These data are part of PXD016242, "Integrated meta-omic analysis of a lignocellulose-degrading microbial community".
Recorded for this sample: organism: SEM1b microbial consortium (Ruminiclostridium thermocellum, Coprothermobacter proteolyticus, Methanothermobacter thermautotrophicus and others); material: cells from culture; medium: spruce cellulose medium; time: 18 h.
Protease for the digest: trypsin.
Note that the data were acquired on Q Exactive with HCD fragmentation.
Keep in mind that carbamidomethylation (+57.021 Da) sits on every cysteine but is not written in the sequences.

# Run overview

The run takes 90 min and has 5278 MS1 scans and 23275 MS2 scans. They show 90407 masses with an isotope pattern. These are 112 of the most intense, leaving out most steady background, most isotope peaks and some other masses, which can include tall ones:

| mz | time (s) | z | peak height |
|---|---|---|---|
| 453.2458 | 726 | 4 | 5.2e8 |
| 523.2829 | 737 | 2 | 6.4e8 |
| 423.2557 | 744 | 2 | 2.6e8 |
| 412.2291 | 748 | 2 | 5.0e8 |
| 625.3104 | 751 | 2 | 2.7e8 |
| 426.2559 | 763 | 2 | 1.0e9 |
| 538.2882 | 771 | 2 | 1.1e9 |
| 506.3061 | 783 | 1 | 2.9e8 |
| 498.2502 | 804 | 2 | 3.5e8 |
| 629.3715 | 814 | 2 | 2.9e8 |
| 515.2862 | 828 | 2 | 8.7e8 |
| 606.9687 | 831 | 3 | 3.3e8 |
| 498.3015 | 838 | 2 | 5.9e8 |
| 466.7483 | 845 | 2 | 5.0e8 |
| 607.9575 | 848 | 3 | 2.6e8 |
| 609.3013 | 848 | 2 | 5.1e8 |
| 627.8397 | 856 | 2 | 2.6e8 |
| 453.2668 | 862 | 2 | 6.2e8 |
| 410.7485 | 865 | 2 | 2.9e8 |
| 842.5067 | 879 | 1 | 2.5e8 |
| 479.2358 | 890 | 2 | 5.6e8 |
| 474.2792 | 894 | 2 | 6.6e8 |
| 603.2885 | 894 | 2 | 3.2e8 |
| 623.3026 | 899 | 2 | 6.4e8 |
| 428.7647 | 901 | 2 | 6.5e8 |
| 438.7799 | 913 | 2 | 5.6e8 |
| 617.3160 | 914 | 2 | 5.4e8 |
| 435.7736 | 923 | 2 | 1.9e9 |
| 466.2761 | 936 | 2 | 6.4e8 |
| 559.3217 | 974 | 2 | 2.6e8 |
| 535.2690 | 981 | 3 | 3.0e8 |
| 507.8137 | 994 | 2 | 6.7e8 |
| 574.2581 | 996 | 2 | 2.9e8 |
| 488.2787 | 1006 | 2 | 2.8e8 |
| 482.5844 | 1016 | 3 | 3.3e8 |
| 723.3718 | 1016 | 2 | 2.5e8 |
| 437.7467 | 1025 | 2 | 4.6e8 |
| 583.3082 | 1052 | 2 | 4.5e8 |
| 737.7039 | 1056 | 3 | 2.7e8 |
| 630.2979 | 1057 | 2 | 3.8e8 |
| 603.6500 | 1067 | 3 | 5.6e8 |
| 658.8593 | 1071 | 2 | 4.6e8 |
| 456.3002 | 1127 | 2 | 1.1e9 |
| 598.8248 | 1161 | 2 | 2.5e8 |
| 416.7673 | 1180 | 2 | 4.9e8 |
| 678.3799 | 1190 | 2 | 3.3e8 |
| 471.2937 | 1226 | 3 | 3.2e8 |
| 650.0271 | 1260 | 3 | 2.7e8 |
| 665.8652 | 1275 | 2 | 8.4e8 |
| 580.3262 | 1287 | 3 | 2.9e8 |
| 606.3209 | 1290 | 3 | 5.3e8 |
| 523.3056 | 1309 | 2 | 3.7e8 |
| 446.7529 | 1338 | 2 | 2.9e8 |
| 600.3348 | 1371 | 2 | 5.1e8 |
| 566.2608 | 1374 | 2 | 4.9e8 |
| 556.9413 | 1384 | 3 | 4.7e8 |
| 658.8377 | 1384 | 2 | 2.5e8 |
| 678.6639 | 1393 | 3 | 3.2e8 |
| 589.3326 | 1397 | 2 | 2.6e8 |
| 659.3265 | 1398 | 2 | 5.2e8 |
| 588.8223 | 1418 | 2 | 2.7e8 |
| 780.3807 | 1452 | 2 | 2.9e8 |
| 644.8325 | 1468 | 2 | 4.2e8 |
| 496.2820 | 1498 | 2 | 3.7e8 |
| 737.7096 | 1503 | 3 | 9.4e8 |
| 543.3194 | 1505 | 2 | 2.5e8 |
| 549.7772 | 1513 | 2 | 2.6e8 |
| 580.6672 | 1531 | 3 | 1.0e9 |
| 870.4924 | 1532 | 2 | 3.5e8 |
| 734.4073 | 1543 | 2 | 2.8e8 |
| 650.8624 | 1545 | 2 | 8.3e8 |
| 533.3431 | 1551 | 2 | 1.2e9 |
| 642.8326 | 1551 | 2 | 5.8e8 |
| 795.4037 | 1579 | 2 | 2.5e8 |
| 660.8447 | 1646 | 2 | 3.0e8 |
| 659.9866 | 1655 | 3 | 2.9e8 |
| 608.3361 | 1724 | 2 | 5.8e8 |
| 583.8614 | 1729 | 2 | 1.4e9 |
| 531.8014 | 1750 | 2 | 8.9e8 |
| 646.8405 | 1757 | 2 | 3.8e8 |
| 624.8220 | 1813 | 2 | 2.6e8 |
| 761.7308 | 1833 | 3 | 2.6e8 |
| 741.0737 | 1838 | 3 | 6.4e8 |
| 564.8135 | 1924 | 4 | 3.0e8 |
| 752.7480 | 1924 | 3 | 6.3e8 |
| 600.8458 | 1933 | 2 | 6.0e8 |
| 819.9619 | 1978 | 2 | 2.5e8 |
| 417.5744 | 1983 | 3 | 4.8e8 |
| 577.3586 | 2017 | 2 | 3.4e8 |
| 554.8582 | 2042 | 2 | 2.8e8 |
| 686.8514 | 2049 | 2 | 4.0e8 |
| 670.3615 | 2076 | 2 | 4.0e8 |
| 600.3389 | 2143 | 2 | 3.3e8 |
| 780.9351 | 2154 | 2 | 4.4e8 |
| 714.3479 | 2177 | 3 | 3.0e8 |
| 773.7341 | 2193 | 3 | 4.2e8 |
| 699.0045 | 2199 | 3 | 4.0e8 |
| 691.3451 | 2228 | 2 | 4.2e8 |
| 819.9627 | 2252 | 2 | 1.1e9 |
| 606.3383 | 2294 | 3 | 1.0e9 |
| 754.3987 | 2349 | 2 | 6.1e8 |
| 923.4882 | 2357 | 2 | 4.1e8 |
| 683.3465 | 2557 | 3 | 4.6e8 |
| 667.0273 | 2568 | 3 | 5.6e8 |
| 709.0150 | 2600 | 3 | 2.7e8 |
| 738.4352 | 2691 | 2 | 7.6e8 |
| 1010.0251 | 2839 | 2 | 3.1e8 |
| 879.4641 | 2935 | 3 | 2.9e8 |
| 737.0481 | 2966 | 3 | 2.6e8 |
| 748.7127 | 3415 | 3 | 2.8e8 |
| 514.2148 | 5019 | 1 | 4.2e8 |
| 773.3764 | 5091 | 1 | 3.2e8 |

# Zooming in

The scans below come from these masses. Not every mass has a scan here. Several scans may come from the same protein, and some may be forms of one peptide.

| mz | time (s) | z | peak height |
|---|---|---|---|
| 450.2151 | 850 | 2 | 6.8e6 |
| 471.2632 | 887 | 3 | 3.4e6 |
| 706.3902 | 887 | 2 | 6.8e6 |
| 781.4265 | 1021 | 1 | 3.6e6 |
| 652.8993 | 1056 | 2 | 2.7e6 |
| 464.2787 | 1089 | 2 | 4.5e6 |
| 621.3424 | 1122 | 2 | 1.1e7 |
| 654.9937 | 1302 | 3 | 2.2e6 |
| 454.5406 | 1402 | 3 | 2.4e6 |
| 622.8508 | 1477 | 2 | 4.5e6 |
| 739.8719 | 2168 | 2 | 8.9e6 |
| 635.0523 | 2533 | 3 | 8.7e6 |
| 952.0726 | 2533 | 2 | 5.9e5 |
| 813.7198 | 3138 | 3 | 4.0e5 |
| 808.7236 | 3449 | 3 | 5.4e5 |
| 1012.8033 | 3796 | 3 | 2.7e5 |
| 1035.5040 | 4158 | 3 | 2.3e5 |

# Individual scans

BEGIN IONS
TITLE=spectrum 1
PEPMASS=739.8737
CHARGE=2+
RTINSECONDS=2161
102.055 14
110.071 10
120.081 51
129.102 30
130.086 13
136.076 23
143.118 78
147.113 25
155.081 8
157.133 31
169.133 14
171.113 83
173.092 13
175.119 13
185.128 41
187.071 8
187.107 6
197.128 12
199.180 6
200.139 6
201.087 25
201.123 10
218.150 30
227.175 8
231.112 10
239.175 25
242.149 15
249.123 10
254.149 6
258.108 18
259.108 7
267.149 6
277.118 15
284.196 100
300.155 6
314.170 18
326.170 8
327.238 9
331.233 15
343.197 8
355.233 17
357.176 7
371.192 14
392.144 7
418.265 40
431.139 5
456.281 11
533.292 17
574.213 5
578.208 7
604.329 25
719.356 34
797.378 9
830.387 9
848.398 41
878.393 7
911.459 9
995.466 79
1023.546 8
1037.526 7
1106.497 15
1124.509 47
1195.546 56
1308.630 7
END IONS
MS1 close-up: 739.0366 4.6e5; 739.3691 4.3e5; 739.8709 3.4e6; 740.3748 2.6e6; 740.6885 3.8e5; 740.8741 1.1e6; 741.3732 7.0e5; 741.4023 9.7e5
Possible identities:
1. GLLAEFEDADSLAK (99%)
Ions assigned: 284.196 b3, 171.113 b2, 995.466 y9, 143.118 a2, 1195.546 y11, 120.081 imm. F, 1124.509 y10, 185.128 int LA, 848.398 y8, 418.265 y4, 719.356 y7, 157.133 int LA-CO, 218.150 y2, 129.102 y1-H2O, 201.087 int AE, 147.113 y1, 604.329 y6, 314.170 int LAE, 533.292 y5, 355.233 b4, 1106.497 y10-H2O, 331.233 y3, 277.118 int EF, 102.055 imm. E, 130.086 y1-NH3, 173.092 int AE-CO, 249.123 int EF-CO, 201.123 y2-NH3, 327.238 a4, 830.387 y8-H2O, 187.071 int DA, 227.175 int LL, 259.108 int EF-H2O, 392.144 int FED, 1308.630 y12, 199.180 int LL-CO, 200.139 y2-H2O, 431.139 int EDAD

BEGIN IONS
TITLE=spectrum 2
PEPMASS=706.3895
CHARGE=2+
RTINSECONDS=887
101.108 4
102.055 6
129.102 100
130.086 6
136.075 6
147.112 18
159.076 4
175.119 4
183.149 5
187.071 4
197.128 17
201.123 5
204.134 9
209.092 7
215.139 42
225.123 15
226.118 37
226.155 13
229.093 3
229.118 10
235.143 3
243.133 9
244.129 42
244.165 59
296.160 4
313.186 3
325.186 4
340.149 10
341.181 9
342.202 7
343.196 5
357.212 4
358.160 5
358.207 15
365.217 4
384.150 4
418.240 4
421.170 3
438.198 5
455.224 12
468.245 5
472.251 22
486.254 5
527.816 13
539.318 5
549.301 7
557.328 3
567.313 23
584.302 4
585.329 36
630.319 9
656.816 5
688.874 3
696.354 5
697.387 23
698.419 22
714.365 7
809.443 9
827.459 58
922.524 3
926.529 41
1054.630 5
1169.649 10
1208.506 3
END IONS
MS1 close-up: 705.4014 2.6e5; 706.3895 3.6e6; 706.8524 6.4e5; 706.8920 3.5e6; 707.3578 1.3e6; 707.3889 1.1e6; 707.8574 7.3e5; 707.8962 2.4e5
Possible identities:
1. ELDKVELINNPK (99%)
Ions assigned: 129.102 y1-H2O, 244.165 y2, 244.129 int DK, 215.139 a2, 926.529 y8, 585.329 b5, 567.313 b5-H2O, 697.387 prec-H2O 2+, 698.419 y6, 472.251 y4, 147.112 y1, 358.207 y3, 225.123 b2-H2O, 226.155 y2-H2O, 527.816 y9 2+, 455.224 y4-NH3, 340.149 b3-H2O, 1169.649 y10, 229.118 int LD, 341.181 y3-NH3, 243.133 b2, 809.443 b7-H2O, 342.202 int VEL, 714.365 b6, 102.055 a1, 130.086 y1-NH3, 486.254 b4, 468.245 b4-H2O, 1054.630 y9, 343.196 int DKV, 696.354 b6-H2O, 358.160 b3, 201.123 int LD-CO, 101.108 imm. K, 357.212 int LDK, 229.093 int NN, 557.328 a5, 922.524 b8-H2O

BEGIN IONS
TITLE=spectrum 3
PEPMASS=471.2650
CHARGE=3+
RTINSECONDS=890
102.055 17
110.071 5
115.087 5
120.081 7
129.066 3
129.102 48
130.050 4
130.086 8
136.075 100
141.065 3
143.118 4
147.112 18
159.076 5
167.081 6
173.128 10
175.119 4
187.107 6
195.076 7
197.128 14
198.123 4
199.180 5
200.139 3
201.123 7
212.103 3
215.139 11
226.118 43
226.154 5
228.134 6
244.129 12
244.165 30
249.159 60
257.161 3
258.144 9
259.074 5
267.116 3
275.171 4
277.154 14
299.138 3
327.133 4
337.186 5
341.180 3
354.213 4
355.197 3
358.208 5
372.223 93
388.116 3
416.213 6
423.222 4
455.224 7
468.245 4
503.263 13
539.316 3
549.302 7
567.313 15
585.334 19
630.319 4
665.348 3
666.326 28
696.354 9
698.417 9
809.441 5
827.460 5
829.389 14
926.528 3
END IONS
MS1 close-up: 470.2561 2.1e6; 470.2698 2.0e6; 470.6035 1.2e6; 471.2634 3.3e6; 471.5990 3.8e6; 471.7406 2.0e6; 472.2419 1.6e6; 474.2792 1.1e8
The same neutral mass as scan 2, in a different charge state and at about the same time. Shared peaks include scan 2's y1, y2, y3, y6 and y8.
Possible identities:
1. ELDKVELINNPK (99%)
Ions assigned: 129.102 y1-H2O, 244.165 y2, 147.112 y1, 102.055 a1, 567.313 b5-H2O, 215.139 a2, 698.417 y6, 696.354 b6-H2O, 130.086 y1-NH3, 455.224 y4-NH3, 226.154 y2-H2O, 358.208 y3, 809.441 b7-H2O, 468.245 b4-H2O, 341.180 y3-NH3, 926.528 y8
Probably co-isolated: LYYMPQK, charge 2, m/z 471.74; its peaks: 275.171 y2, 277.154 b2, 372.223 y3, 503.263 y4, 666.326 y5, 829.389 y6

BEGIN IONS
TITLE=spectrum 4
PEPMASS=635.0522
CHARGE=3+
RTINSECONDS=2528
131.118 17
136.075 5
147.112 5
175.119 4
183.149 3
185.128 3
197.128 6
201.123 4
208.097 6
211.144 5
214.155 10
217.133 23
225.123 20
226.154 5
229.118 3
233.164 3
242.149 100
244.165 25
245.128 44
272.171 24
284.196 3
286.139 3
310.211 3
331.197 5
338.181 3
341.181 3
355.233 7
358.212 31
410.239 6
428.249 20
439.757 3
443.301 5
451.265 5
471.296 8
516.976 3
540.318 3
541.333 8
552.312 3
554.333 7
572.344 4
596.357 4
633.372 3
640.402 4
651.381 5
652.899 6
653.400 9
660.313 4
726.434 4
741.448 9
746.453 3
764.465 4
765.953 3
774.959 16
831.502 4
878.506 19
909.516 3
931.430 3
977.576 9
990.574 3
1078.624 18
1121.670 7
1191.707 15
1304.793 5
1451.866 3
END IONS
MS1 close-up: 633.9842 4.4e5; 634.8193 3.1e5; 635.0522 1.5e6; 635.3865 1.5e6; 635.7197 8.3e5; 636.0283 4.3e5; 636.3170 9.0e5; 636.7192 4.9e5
Possible identities:
1. IQIPFILTVHTVLPSPK (99%)
Ions assigned: 242.149 b2, 245.128 int PF, 358.212 int IPF, 244.165 y2, 217.133 int PF-CO, 225.123 b2-NH3, 428.249 y4, 878.506 y8, 1078.624 y10, 774.959 y14 2+, 1191.707 y11, 214.155 a2, 741.448 y7, 653.400 y12 2+ 13C, 977.576 y9, 541.333 y5, 471.296 int IPFI, 355.233 b3, 410.239 y4-H2O, 652.899 y12 2+, 1304.793 y12, 147.112 y1, 211.144 int IP, 451.265 int LTVH, 331.197 y3, 226.154 y2-H2O, 640.402 y6, 596.357 y11 2+, 726.434 y13 2+, 572.344 int PFILT, 831.502 y15 2+, 201.123 int TV, 765.953 y14-H2O 2+, 310.211 int VLP, 439.757 y8 2+, 183.149 int IP-CO, 338.181 int TVH, 516.976 y14 3+, 1451.866 y13

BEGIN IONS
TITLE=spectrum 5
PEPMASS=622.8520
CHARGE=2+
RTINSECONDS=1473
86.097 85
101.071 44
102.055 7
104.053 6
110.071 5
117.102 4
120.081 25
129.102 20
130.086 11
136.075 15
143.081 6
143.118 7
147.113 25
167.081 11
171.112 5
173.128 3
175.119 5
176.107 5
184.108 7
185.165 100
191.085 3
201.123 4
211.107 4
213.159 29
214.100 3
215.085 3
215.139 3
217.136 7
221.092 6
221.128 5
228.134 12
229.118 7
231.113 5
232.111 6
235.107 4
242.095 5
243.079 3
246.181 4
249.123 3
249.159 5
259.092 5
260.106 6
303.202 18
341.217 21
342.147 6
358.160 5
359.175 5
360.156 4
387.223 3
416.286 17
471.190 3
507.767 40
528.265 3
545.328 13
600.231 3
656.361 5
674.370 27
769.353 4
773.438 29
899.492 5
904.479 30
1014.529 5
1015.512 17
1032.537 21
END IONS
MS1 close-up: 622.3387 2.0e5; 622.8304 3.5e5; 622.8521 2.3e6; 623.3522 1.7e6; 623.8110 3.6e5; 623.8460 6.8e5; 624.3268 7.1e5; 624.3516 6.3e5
Possible identities:
1. LVQMVEELGVK (99%)
Ions assigned: 185.165 a2, 86.097 imm. L/I, 101.071 imm. Q, 507.767 y9-H2O 2+, 904.479 y8, 213.159 b2, 773.438 y7, 674.370 y6, 147.113 y1, 1032.537 y9, 341.217 b3, 129.102 y1-H2O, 303.202 y3, 416.286 y4, 1015.512 y9-NH3, 545.328 y5, 228.134 int VQ, 130.086 y1-NH3, 143.118 int LG-CO, 229.118 int VE, 102.055 imm. E, 342.147 int MVE-H2O, 232.111 int QM-CO, 260.106 int QM, 104.053 imm. M, 259.092 int EE, 171.112 int LG, 656.361 y6-H2O, 358.160 int VEE, 359.175 int VQM, 1014.529 y9-H2O, 201.123 int VE-CO, 246.181 y2, 211.107 int VE-H2O, 360.156 int MVE, 387.223 y7 2+

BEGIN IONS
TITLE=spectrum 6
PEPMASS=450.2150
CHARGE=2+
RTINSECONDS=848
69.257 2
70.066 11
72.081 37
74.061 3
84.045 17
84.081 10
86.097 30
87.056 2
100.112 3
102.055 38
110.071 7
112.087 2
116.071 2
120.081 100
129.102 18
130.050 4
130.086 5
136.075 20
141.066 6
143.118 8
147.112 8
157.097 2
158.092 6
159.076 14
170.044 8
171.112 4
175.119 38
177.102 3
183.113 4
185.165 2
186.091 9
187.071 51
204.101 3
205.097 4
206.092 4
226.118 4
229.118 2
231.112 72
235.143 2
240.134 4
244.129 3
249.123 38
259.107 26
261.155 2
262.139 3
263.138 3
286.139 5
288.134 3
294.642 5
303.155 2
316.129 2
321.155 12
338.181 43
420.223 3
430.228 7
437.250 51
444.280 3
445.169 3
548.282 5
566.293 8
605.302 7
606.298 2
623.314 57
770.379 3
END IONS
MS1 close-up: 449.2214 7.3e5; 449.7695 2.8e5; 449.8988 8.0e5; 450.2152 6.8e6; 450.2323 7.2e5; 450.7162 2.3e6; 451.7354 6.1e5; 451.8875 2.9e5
Possible identities:
1. EFGEVYR (99%)
Ions assigned: 120.081 imm. F, 623.314 y5, 187.071 int GE, 437.250 y3, 338.181 y2, 175.119 y1, 102.055 a1, 249.123 a2, 72.081 imm. V, 259.107 b2-H2O, 136.075 imm. Y, 84.045 imm. E-H2O, 159.076 int GE-CO, 321.155 y2-NH3, 566.293 y4, 605.302 y5-H2O, 158.092 y1-NH3, 548.282 y4-H2O, 286.139 int GEV, 205.097 int FG, 445.169 b4-H2O, 770.379 y6, 263.138 int VY, 420.223 y3-NH3, 177.102 int FG-CO, 303.155 y5-H2O 2+, 229.118 int EV, 316.129 b3-H2O, 235.143 int VY-CO, 112.087 imm. R-NH3

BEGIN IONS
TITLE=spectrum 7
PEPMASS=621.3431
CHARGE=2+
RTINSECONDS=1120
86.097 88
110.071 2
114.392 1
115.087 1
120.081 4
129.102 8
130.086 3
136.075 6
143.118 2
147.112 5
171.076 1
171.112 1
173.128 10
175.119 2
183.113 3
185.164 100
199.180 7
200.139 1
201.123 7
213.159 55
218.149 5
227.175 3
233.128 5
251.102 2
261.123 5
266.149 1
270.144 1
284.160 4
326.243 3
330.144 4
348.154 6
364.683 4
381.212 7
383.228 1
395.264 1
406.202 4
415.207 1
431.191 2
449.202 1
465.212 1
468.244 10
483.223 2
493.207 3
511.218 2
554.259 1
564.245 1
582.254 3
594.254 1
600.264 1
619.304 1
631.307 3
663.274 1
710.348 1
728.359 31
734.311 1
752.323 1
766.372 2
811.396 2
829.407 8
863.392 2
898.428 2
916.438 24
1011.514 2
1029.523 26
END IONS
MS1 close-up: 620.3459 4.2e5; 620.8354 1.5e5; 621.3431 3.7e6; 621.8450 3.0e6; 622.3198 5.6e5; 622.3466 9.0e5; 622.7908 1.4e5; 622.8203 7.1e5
Possible identities:
1. VIISTPYSYAK (99%)
Ions assigned: 185.164 a2, 86.097 imm. L/I, 213.159 b2, 728.359 y6, 1029.523 y9, 916.438 y8, 468.244 y4, 829.407 y7, 129.102 y1-H2O, 201.123 y2-NH3, 381.212 y3, 199.180 int II-CO, 348.154 int PYS, 136.075 imm. Y, 147.112 y1, 233.128 int PY-CO, 218.149 y2, 261.123 int PY, 406.202 y7-H2O 2+, 364.683 y6 2+, 330.144 int PYS-H2O, 631.307 y5, 582.254 int PYSYA, 227.175 int II, 326.243 b3, 130.086 y1-NH3, 511.218 int PYSY, 811.396 y7-H2O, 898.428 y8-H2O, 251.102 int YS, 1011.514 y9-H2O, 200.139 y2-H2O, 710.348 y6-H2O, 449.202 int STPY, 415.207 y7 2+, 395.264 b4-H2O

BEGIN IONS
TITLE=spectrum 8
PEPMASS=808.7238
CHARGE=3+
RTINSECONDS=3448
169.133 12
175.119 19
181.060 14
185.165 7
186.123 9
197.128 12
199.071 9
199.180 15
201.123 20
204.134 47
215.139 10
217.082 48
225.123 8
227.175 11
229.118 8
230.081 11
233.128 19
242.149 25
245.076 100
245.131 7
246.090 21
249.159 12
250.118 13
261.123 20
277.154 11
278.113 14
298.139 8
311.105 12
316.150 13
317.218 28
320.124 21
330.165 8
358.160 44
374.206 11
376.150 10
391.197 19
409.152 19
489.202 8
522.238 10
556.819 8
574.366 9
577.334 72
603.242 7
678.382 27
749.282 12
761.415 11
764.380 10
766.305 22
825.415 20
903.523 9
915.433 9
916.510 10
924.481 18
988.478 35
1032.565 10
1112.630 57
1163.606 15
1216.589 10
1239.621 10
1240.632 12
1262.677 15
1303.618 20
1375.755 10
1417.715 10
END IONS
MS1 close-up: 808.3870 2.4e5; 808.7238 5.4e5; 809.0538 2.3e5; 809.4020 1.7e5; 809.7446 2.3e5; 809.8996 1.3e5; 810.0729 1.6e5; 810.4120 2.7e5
Possible identities:
1. DEIMNYLQLSDIYM[Oxidation]TPYLGK isolated at M+1 (99%)
Ions assigned: 245.076 b2, 577.334 y5, 217.082 a2, 204.134 y2, 358.160 b3, 988.478 y8, 317.218 y3, 678.382 y6, 242.149 int LQ, 766.305 b6, 246.090 int MN, 261.123 int PY, 201.123 int LS, 1303.618 y11, 825.415 y7, 391.197 int NYL, 233.128 int PY-CO, 409.152 int MNY, 924.481 y8-CH4SO, 278.113 int NY, 316.150 int LSD, 250.118 int NY-CO, 1240.632 y11-CH4SO 13C, 749.282 b6-NH3, 249.159 int YL-CO, 311.105 int YM[Oxidation], 374.206 int PYL, 761.415 y7-CH4SO, 277.154 int YL, 522.238 int IMNY, 1216.589 y10, 1239.621 y11-CH4SO, 186.123 y2-H2O, 229.118 int DI, 298.139 int LSD-H2O, 330.165 a3, 489.202 b4, 245.131 int IM, 603.242 b5

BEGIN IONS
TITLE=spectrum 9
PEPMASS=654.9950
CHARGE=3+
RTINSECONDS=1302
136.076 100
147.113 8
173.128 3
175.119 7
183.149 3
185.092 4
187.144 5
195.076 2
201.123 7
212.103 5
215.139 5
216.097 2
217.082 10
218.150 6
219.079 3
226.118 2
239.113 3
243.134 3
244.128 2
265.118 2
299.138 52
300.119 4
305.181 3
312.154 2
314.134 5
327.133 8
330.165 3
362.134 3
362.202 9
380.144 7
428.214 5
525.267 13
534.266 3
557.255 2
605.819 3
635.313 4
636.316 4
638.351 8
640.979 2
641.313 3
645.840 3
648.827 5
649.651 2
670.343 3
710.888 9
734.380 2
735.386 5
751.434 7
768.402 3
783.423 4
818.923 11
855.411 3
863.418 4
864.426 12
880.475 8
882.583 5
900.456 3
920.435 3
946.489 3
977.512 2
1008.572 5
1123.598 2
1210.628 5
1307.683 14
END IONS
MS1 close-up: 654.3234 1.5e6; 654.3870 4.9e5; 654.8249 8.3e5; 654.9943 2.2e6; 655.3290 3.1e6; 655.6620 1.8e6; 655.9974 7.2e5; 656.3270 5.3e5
Possible identities:
1. YYTDLPSDKELLYGSAK (99%)
Ions assigned: 136.076 imm. Y, 299.138 a2, 1307.683 y12, 525.267 y5, 818.923 y15 2+, 217.082 int TD, 362.202 y4, 710.888 y13 2+, 638.351 y6, 327.133 b2, 147.113 y1, 880.475 y8, 380.144 int YTD, 201.123 y2-NH3, 751.434 y7, 218.150 y2, 428.214 int PSDK, 215.139 int EL-CO, 1210.628 y11, 1008.572 y9, 300.119 int PSD, 185.092 int PS, 362.134 int YTD-H2O, 670.343 int PSDKEL, 243.134 int EL, 305.181 y3, 330.165 int TDL, 768.402 y14 2+, 900.456 y16 2+, 605.819 y11 2+, 244.128 int DK, 265.118 int YT, 1123.598 y10, 312.154 int TDL-H2O, 216.097 int GSA, 557.255 int PSDKE

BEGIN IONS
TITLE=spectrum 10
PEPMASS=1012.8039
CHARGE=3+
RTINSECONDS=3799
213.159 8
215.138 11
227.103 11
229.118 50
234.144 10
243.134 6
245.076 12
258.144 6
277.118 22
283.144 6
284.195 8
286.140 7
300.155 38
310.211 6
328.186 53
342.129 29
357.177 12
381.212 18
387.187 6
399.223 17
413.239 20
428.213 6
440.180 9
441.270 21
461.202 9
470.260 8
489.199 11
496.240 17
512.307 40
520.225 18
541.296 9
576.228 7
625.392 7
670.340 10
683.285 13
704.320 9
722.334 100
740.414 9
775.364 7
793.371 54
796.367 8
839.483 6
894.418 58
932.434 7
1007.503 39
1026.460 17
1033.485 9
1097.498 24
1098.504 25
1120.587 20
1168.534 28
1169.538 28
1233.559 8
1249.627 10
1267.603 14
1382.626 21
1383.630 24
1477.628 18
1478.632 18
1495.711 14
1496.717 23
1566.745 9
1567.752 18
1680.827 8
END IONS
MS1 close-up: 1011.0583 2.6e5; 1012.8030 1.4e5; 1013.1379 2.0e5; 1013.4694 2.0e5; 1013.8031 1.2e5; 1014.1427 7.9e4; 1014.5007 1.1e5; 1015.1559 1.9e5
Possible identities:
1. ALDLGAEDFTAEDEYFEIITAPEDFSK (99%)
Ions assigned: 722.334 y6, 894.418 y8, 793.371 y7, 1007.503 y9, 300.155 b3, 342.129 int PED, 413.239 b4, 1120.587 y10, 1478.632 b14 13C, 1477.628 b14, 381.212 y3, 399.223 int LDLG, 496.240 y4, 357.177 int DLGA, 489.199 int PEDF, 234.144 y2, 670.340 b7, 1249.627 y11, 440.180 int EYF, 1033.485 b10, 541.296 b6, 704.320 y6-H2O, 1233.559 b12, 470.260 b5, 576.228 int PEDFS, 775.364 y7-H2O, 932.434 b9, 286.140 int DLG

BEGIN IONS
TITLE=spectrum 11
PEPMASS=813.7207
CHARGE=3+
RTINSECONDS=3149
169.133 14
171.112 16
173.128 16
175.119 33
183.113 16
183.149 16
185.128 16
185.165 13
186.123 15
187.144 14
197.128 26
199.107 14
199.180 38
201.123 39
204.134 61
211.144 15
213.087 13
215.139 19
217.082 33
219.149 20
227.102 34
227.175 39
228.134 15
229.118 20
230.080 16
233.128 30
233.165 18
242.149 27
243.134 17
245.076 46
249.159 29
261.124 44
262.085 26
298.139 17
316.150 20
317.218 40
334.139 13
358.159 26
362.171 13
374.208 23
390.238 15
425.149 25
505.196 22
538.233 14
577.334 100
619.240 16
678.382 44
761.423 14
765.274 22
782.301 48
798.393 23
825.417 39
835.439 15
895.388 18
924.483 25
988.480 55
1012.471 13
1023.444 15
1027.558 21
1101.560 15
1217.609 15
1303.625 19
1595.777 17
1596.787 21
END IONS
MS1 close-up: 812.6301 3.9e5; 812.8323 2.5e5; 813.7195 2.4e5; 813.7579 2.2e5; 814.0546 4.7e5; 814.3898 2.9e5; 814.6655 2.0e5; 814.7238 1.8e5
Possible identities:
1. DEIM[Oxidation]NYLQLSDIYM[Oxidation]TPYLGK (99%)
Ions assigned: 577.334 y5, 204.134 y2, 988.480 y8, 782.301 b6, 245.076 b2, 678.382 y6, 317.218 y3, 825.417 y7, 217.082 a2, 358.159 b3, 425.149 int M[Oxidation]NY, 924.483 y8-CH4SO, 374.208 int PYL, 765.274 b6-NH3, 505.196 b4, 316.150 int LSD, 1303.625 y11, 895.388 b7, 298.139 int LSD-H2O, 619.240 b5, 186.123 y2-H2O, 1101.560 y9, 1023.444 b8, 761.423 y7-CH4SO, 538.233 int IM[Oxidation]NY, 362.171 int TPY

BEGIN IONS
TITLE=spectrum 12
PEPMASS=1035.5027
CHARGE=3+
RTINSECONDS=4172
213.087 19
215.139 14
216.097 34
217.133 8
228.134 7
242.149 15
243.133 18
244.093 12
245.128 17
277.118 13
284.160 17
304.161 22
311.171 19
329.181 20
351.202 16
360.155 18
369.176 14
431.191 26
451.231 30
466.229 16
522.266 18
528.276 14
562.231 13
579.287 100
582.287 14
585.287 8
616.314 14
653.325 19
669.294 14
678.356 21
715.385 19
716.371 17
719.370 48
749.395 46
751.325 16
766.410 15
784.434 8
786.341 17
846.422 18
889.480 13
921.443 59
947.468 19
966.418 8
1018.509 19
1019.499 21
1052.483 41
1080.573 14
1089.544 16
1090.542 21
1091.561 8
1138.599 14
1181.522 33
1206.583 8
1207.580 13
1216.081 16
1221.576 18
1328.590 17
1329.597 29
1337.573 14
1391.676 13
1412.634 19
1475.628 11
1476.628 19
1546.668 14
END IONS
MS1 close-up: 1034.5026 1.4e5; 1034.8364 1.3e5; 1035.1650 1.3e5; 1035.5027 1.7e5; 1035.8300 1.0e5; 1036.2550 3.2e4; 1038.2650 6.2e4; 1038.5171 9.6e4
Possible identities: no confident match

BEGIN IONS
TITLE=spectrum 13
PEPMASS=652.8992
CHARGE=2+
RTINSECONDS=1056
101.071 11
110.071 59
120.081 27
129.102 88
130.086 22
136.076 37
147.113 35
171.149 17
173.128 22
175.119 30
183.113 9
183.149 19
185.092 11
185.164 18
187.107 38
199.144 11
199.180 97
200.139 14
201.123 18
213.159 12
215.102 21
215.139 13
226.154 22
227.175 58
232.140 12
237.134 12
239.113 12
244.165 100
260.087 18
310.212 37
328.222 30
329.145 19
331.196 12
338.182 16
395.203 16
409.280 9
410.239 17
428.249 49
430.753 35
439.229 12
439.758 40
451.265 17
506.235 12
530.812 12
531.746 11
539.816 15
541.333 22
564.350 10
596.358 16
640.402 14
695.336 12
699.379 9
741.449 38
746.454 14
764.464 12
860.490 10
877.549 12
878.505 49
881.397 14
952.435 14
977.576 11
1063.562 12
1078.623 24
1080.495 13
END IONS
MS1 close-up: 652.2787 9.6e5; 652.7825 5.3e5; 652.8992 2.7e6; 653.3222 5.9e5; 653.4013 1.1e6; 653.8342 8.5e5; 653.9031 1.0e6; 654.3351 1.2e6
Relative to scan 4, this peptide measures about 598.35 Da lighter. Recurring here: that scan's y5, y6, y7, y8, y8 2+, y9, y10 and y11 2+.
Possible identities:
1. ILTVHTVLPSPK (99%)
Ions assigned: 244.165 y2, 199.180 a2, 129.102 y1-H2O, 110.071 imm. H, 227.175 b2, 428.249 y4, 878.505 y8, 439.758 y8 2+, 741.449 y7, 310.212 b3-H2O, 147.113 y1, 430.753 y8-H2O 2+, 328.222 b3, 1078.623 y10, 226.154 y2-H2O, 130.086 y1-NH3, 173.128 int TV-CO, 541.333 y5, 201.123 int TV, 185.164 int VL-CO, 410.239 y4-H2O, 451.265 int LTVH, 338.182 int TVH, 596.358 y11 2+, 539.816 y10 2+, 640.402 y6, 746.454 b7-H2O, 215.139 int LT, 213.159 int VL, 877.549 b8, 239.113 int HT, 530.812 y10-H2O 2+, 764.464 b7, 331.196 y3, 237.134 int VH, 439.229 int TVHT, 185.092 int PS, 977.576 y9, 860.490 y8-H2O, 564.350 b5, 183.113 int TV-H2O, 409.280 b4-H2O

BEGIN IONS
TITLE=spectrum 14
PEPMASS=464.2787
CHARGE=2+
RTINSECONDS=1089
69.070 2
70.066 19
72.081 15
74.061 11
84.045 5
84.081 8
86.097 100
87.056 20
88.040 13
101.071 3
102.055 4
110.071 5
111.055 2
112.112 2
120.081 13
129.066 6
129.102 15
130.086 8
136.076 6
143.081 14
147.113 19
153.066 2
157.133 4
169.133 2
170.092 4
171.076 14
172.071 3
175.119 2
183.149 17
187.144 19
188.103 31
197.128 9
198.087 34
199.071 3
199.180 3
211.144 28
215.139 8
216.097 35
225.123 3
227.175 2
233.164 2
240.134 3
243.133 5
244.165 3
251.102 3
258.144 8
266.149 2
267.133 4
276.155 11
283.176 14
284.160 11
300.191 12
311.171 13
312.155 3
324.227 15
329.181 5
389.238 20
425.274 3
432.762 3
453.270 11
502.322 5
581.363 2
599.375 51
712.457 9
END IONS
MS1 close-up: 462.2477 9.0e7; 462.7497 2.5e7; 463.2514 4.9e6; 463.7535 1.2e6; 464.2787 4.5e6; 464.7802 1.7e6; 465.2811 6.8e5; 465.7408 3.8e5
Possible identities:
1. NTIPILEK (99%)
Ions assigned: 86.097 imm. L/I, 599.375 y5, 216.097 b2, 198.087 b2-H2O, 188.103 a2, 211.144 int IP, 389.238 y3, 87.056 a1, 147.113 y1, 70.066 imm. P, 187.144 int TI-CO, 183.149 int IP-CO, 324.227 int IPI, 129.102 y1-H2O, 311.171 b3-H2O, 300.191 y5 2+, 276.155 y2, 453.270 int PILE, 74.061 imm. T, 197.128 int TI-H2O, 712.457 y6, 84.081 imm. K-NH3, 258.144 y2-H2O, 215.139 int TI, 130.086 y1-NH3, 329.181 b3, 84.045 imm. E-H2O, 243.133 int LE, 502.322 y4, 102.055 imm. E, 199.071 b2-NH3, 312.155 b3-NH3, 199.180 int IL-CO, 425.274 int TIPI, 225.123 int LE-H2O, 581.363 y5-H2O, 227.175 int IL

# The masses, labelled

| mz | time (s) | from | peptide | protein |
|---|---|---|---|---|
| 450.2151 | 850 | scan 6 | EFGEVYR | Glycosyl transferase group 1 (A3DK30) |
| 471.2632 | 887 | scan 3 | ELDKVELINNPK | Glycosyl transferase group 1 (A3DK30) |
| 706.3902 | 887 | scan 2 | ELDKVELINNPK | Glycosyl transferase group 1 (A3DK30) |
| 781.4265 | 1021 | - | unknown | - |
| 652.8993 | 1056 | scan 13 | ILTVHTVLPSPK | Glycosyl transferase group 1 (A3DK30) |
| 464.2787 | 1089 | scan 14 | NTIPILEK | Glycosyl transferase group 1 (A3DK30) |
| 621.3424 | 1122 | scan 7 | VIISTPYSYAK | Glycosyl transferase group 1 (A3DK30) |
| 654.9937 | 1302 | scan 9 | YYTDLPSDKELLYGSAK | Carboxyl-protease (B5Y942) |
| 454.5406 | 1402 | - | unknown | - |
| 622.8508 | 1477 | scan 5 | LVQMVEELGVK | Glycosyl transferase group 1 (A3DK30) |
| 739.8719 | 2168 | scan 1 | GLLAEFEDADSLAK | Glycosyl transferase group 1 (A3DK30) |
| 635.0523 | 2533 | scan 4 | IQIPFILTVHTVLPSPK | Glycosyl transferase group 1 (A3DK30) |
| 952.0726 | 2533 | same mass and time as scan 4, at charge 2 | IQIPFILTVHTVLPSPK | Glycosyl transferase group 1 (A3DK30) |
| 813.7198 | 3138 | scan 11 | DEIM[Oxidation]NYLQLSDIYM[Oxidation]TPYLGK | Glycosyl transferase group 1 (A3DK30) |
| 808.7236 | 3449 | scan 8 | DEIMNYLQLSDIYM[Oxidation]TPYLGK isolated at M+1 | Glycosyl transferase group 1 (A3DK30) |
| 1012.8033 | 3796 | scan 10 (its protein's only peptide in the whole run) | ALDLGAEDFTAEDEYFEIITAPEDFSK | Cthe_2075 (rests on one peptide) |
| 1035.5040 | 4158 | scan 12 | unknown | - |

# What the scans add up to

- Scans 1, 2, 3, 4, 5, 6, 7, 8, 11, 13 and 14: 9 peptides of Glycosyl transferase group 1 (Cthe_3114, A3DK30, Acetivibrio thermocellus). These scans cover residues 32-43, 109-125, 148-155, 238-244, 247-257, 270-289, 306-316 and 324-337 of its 391 residues.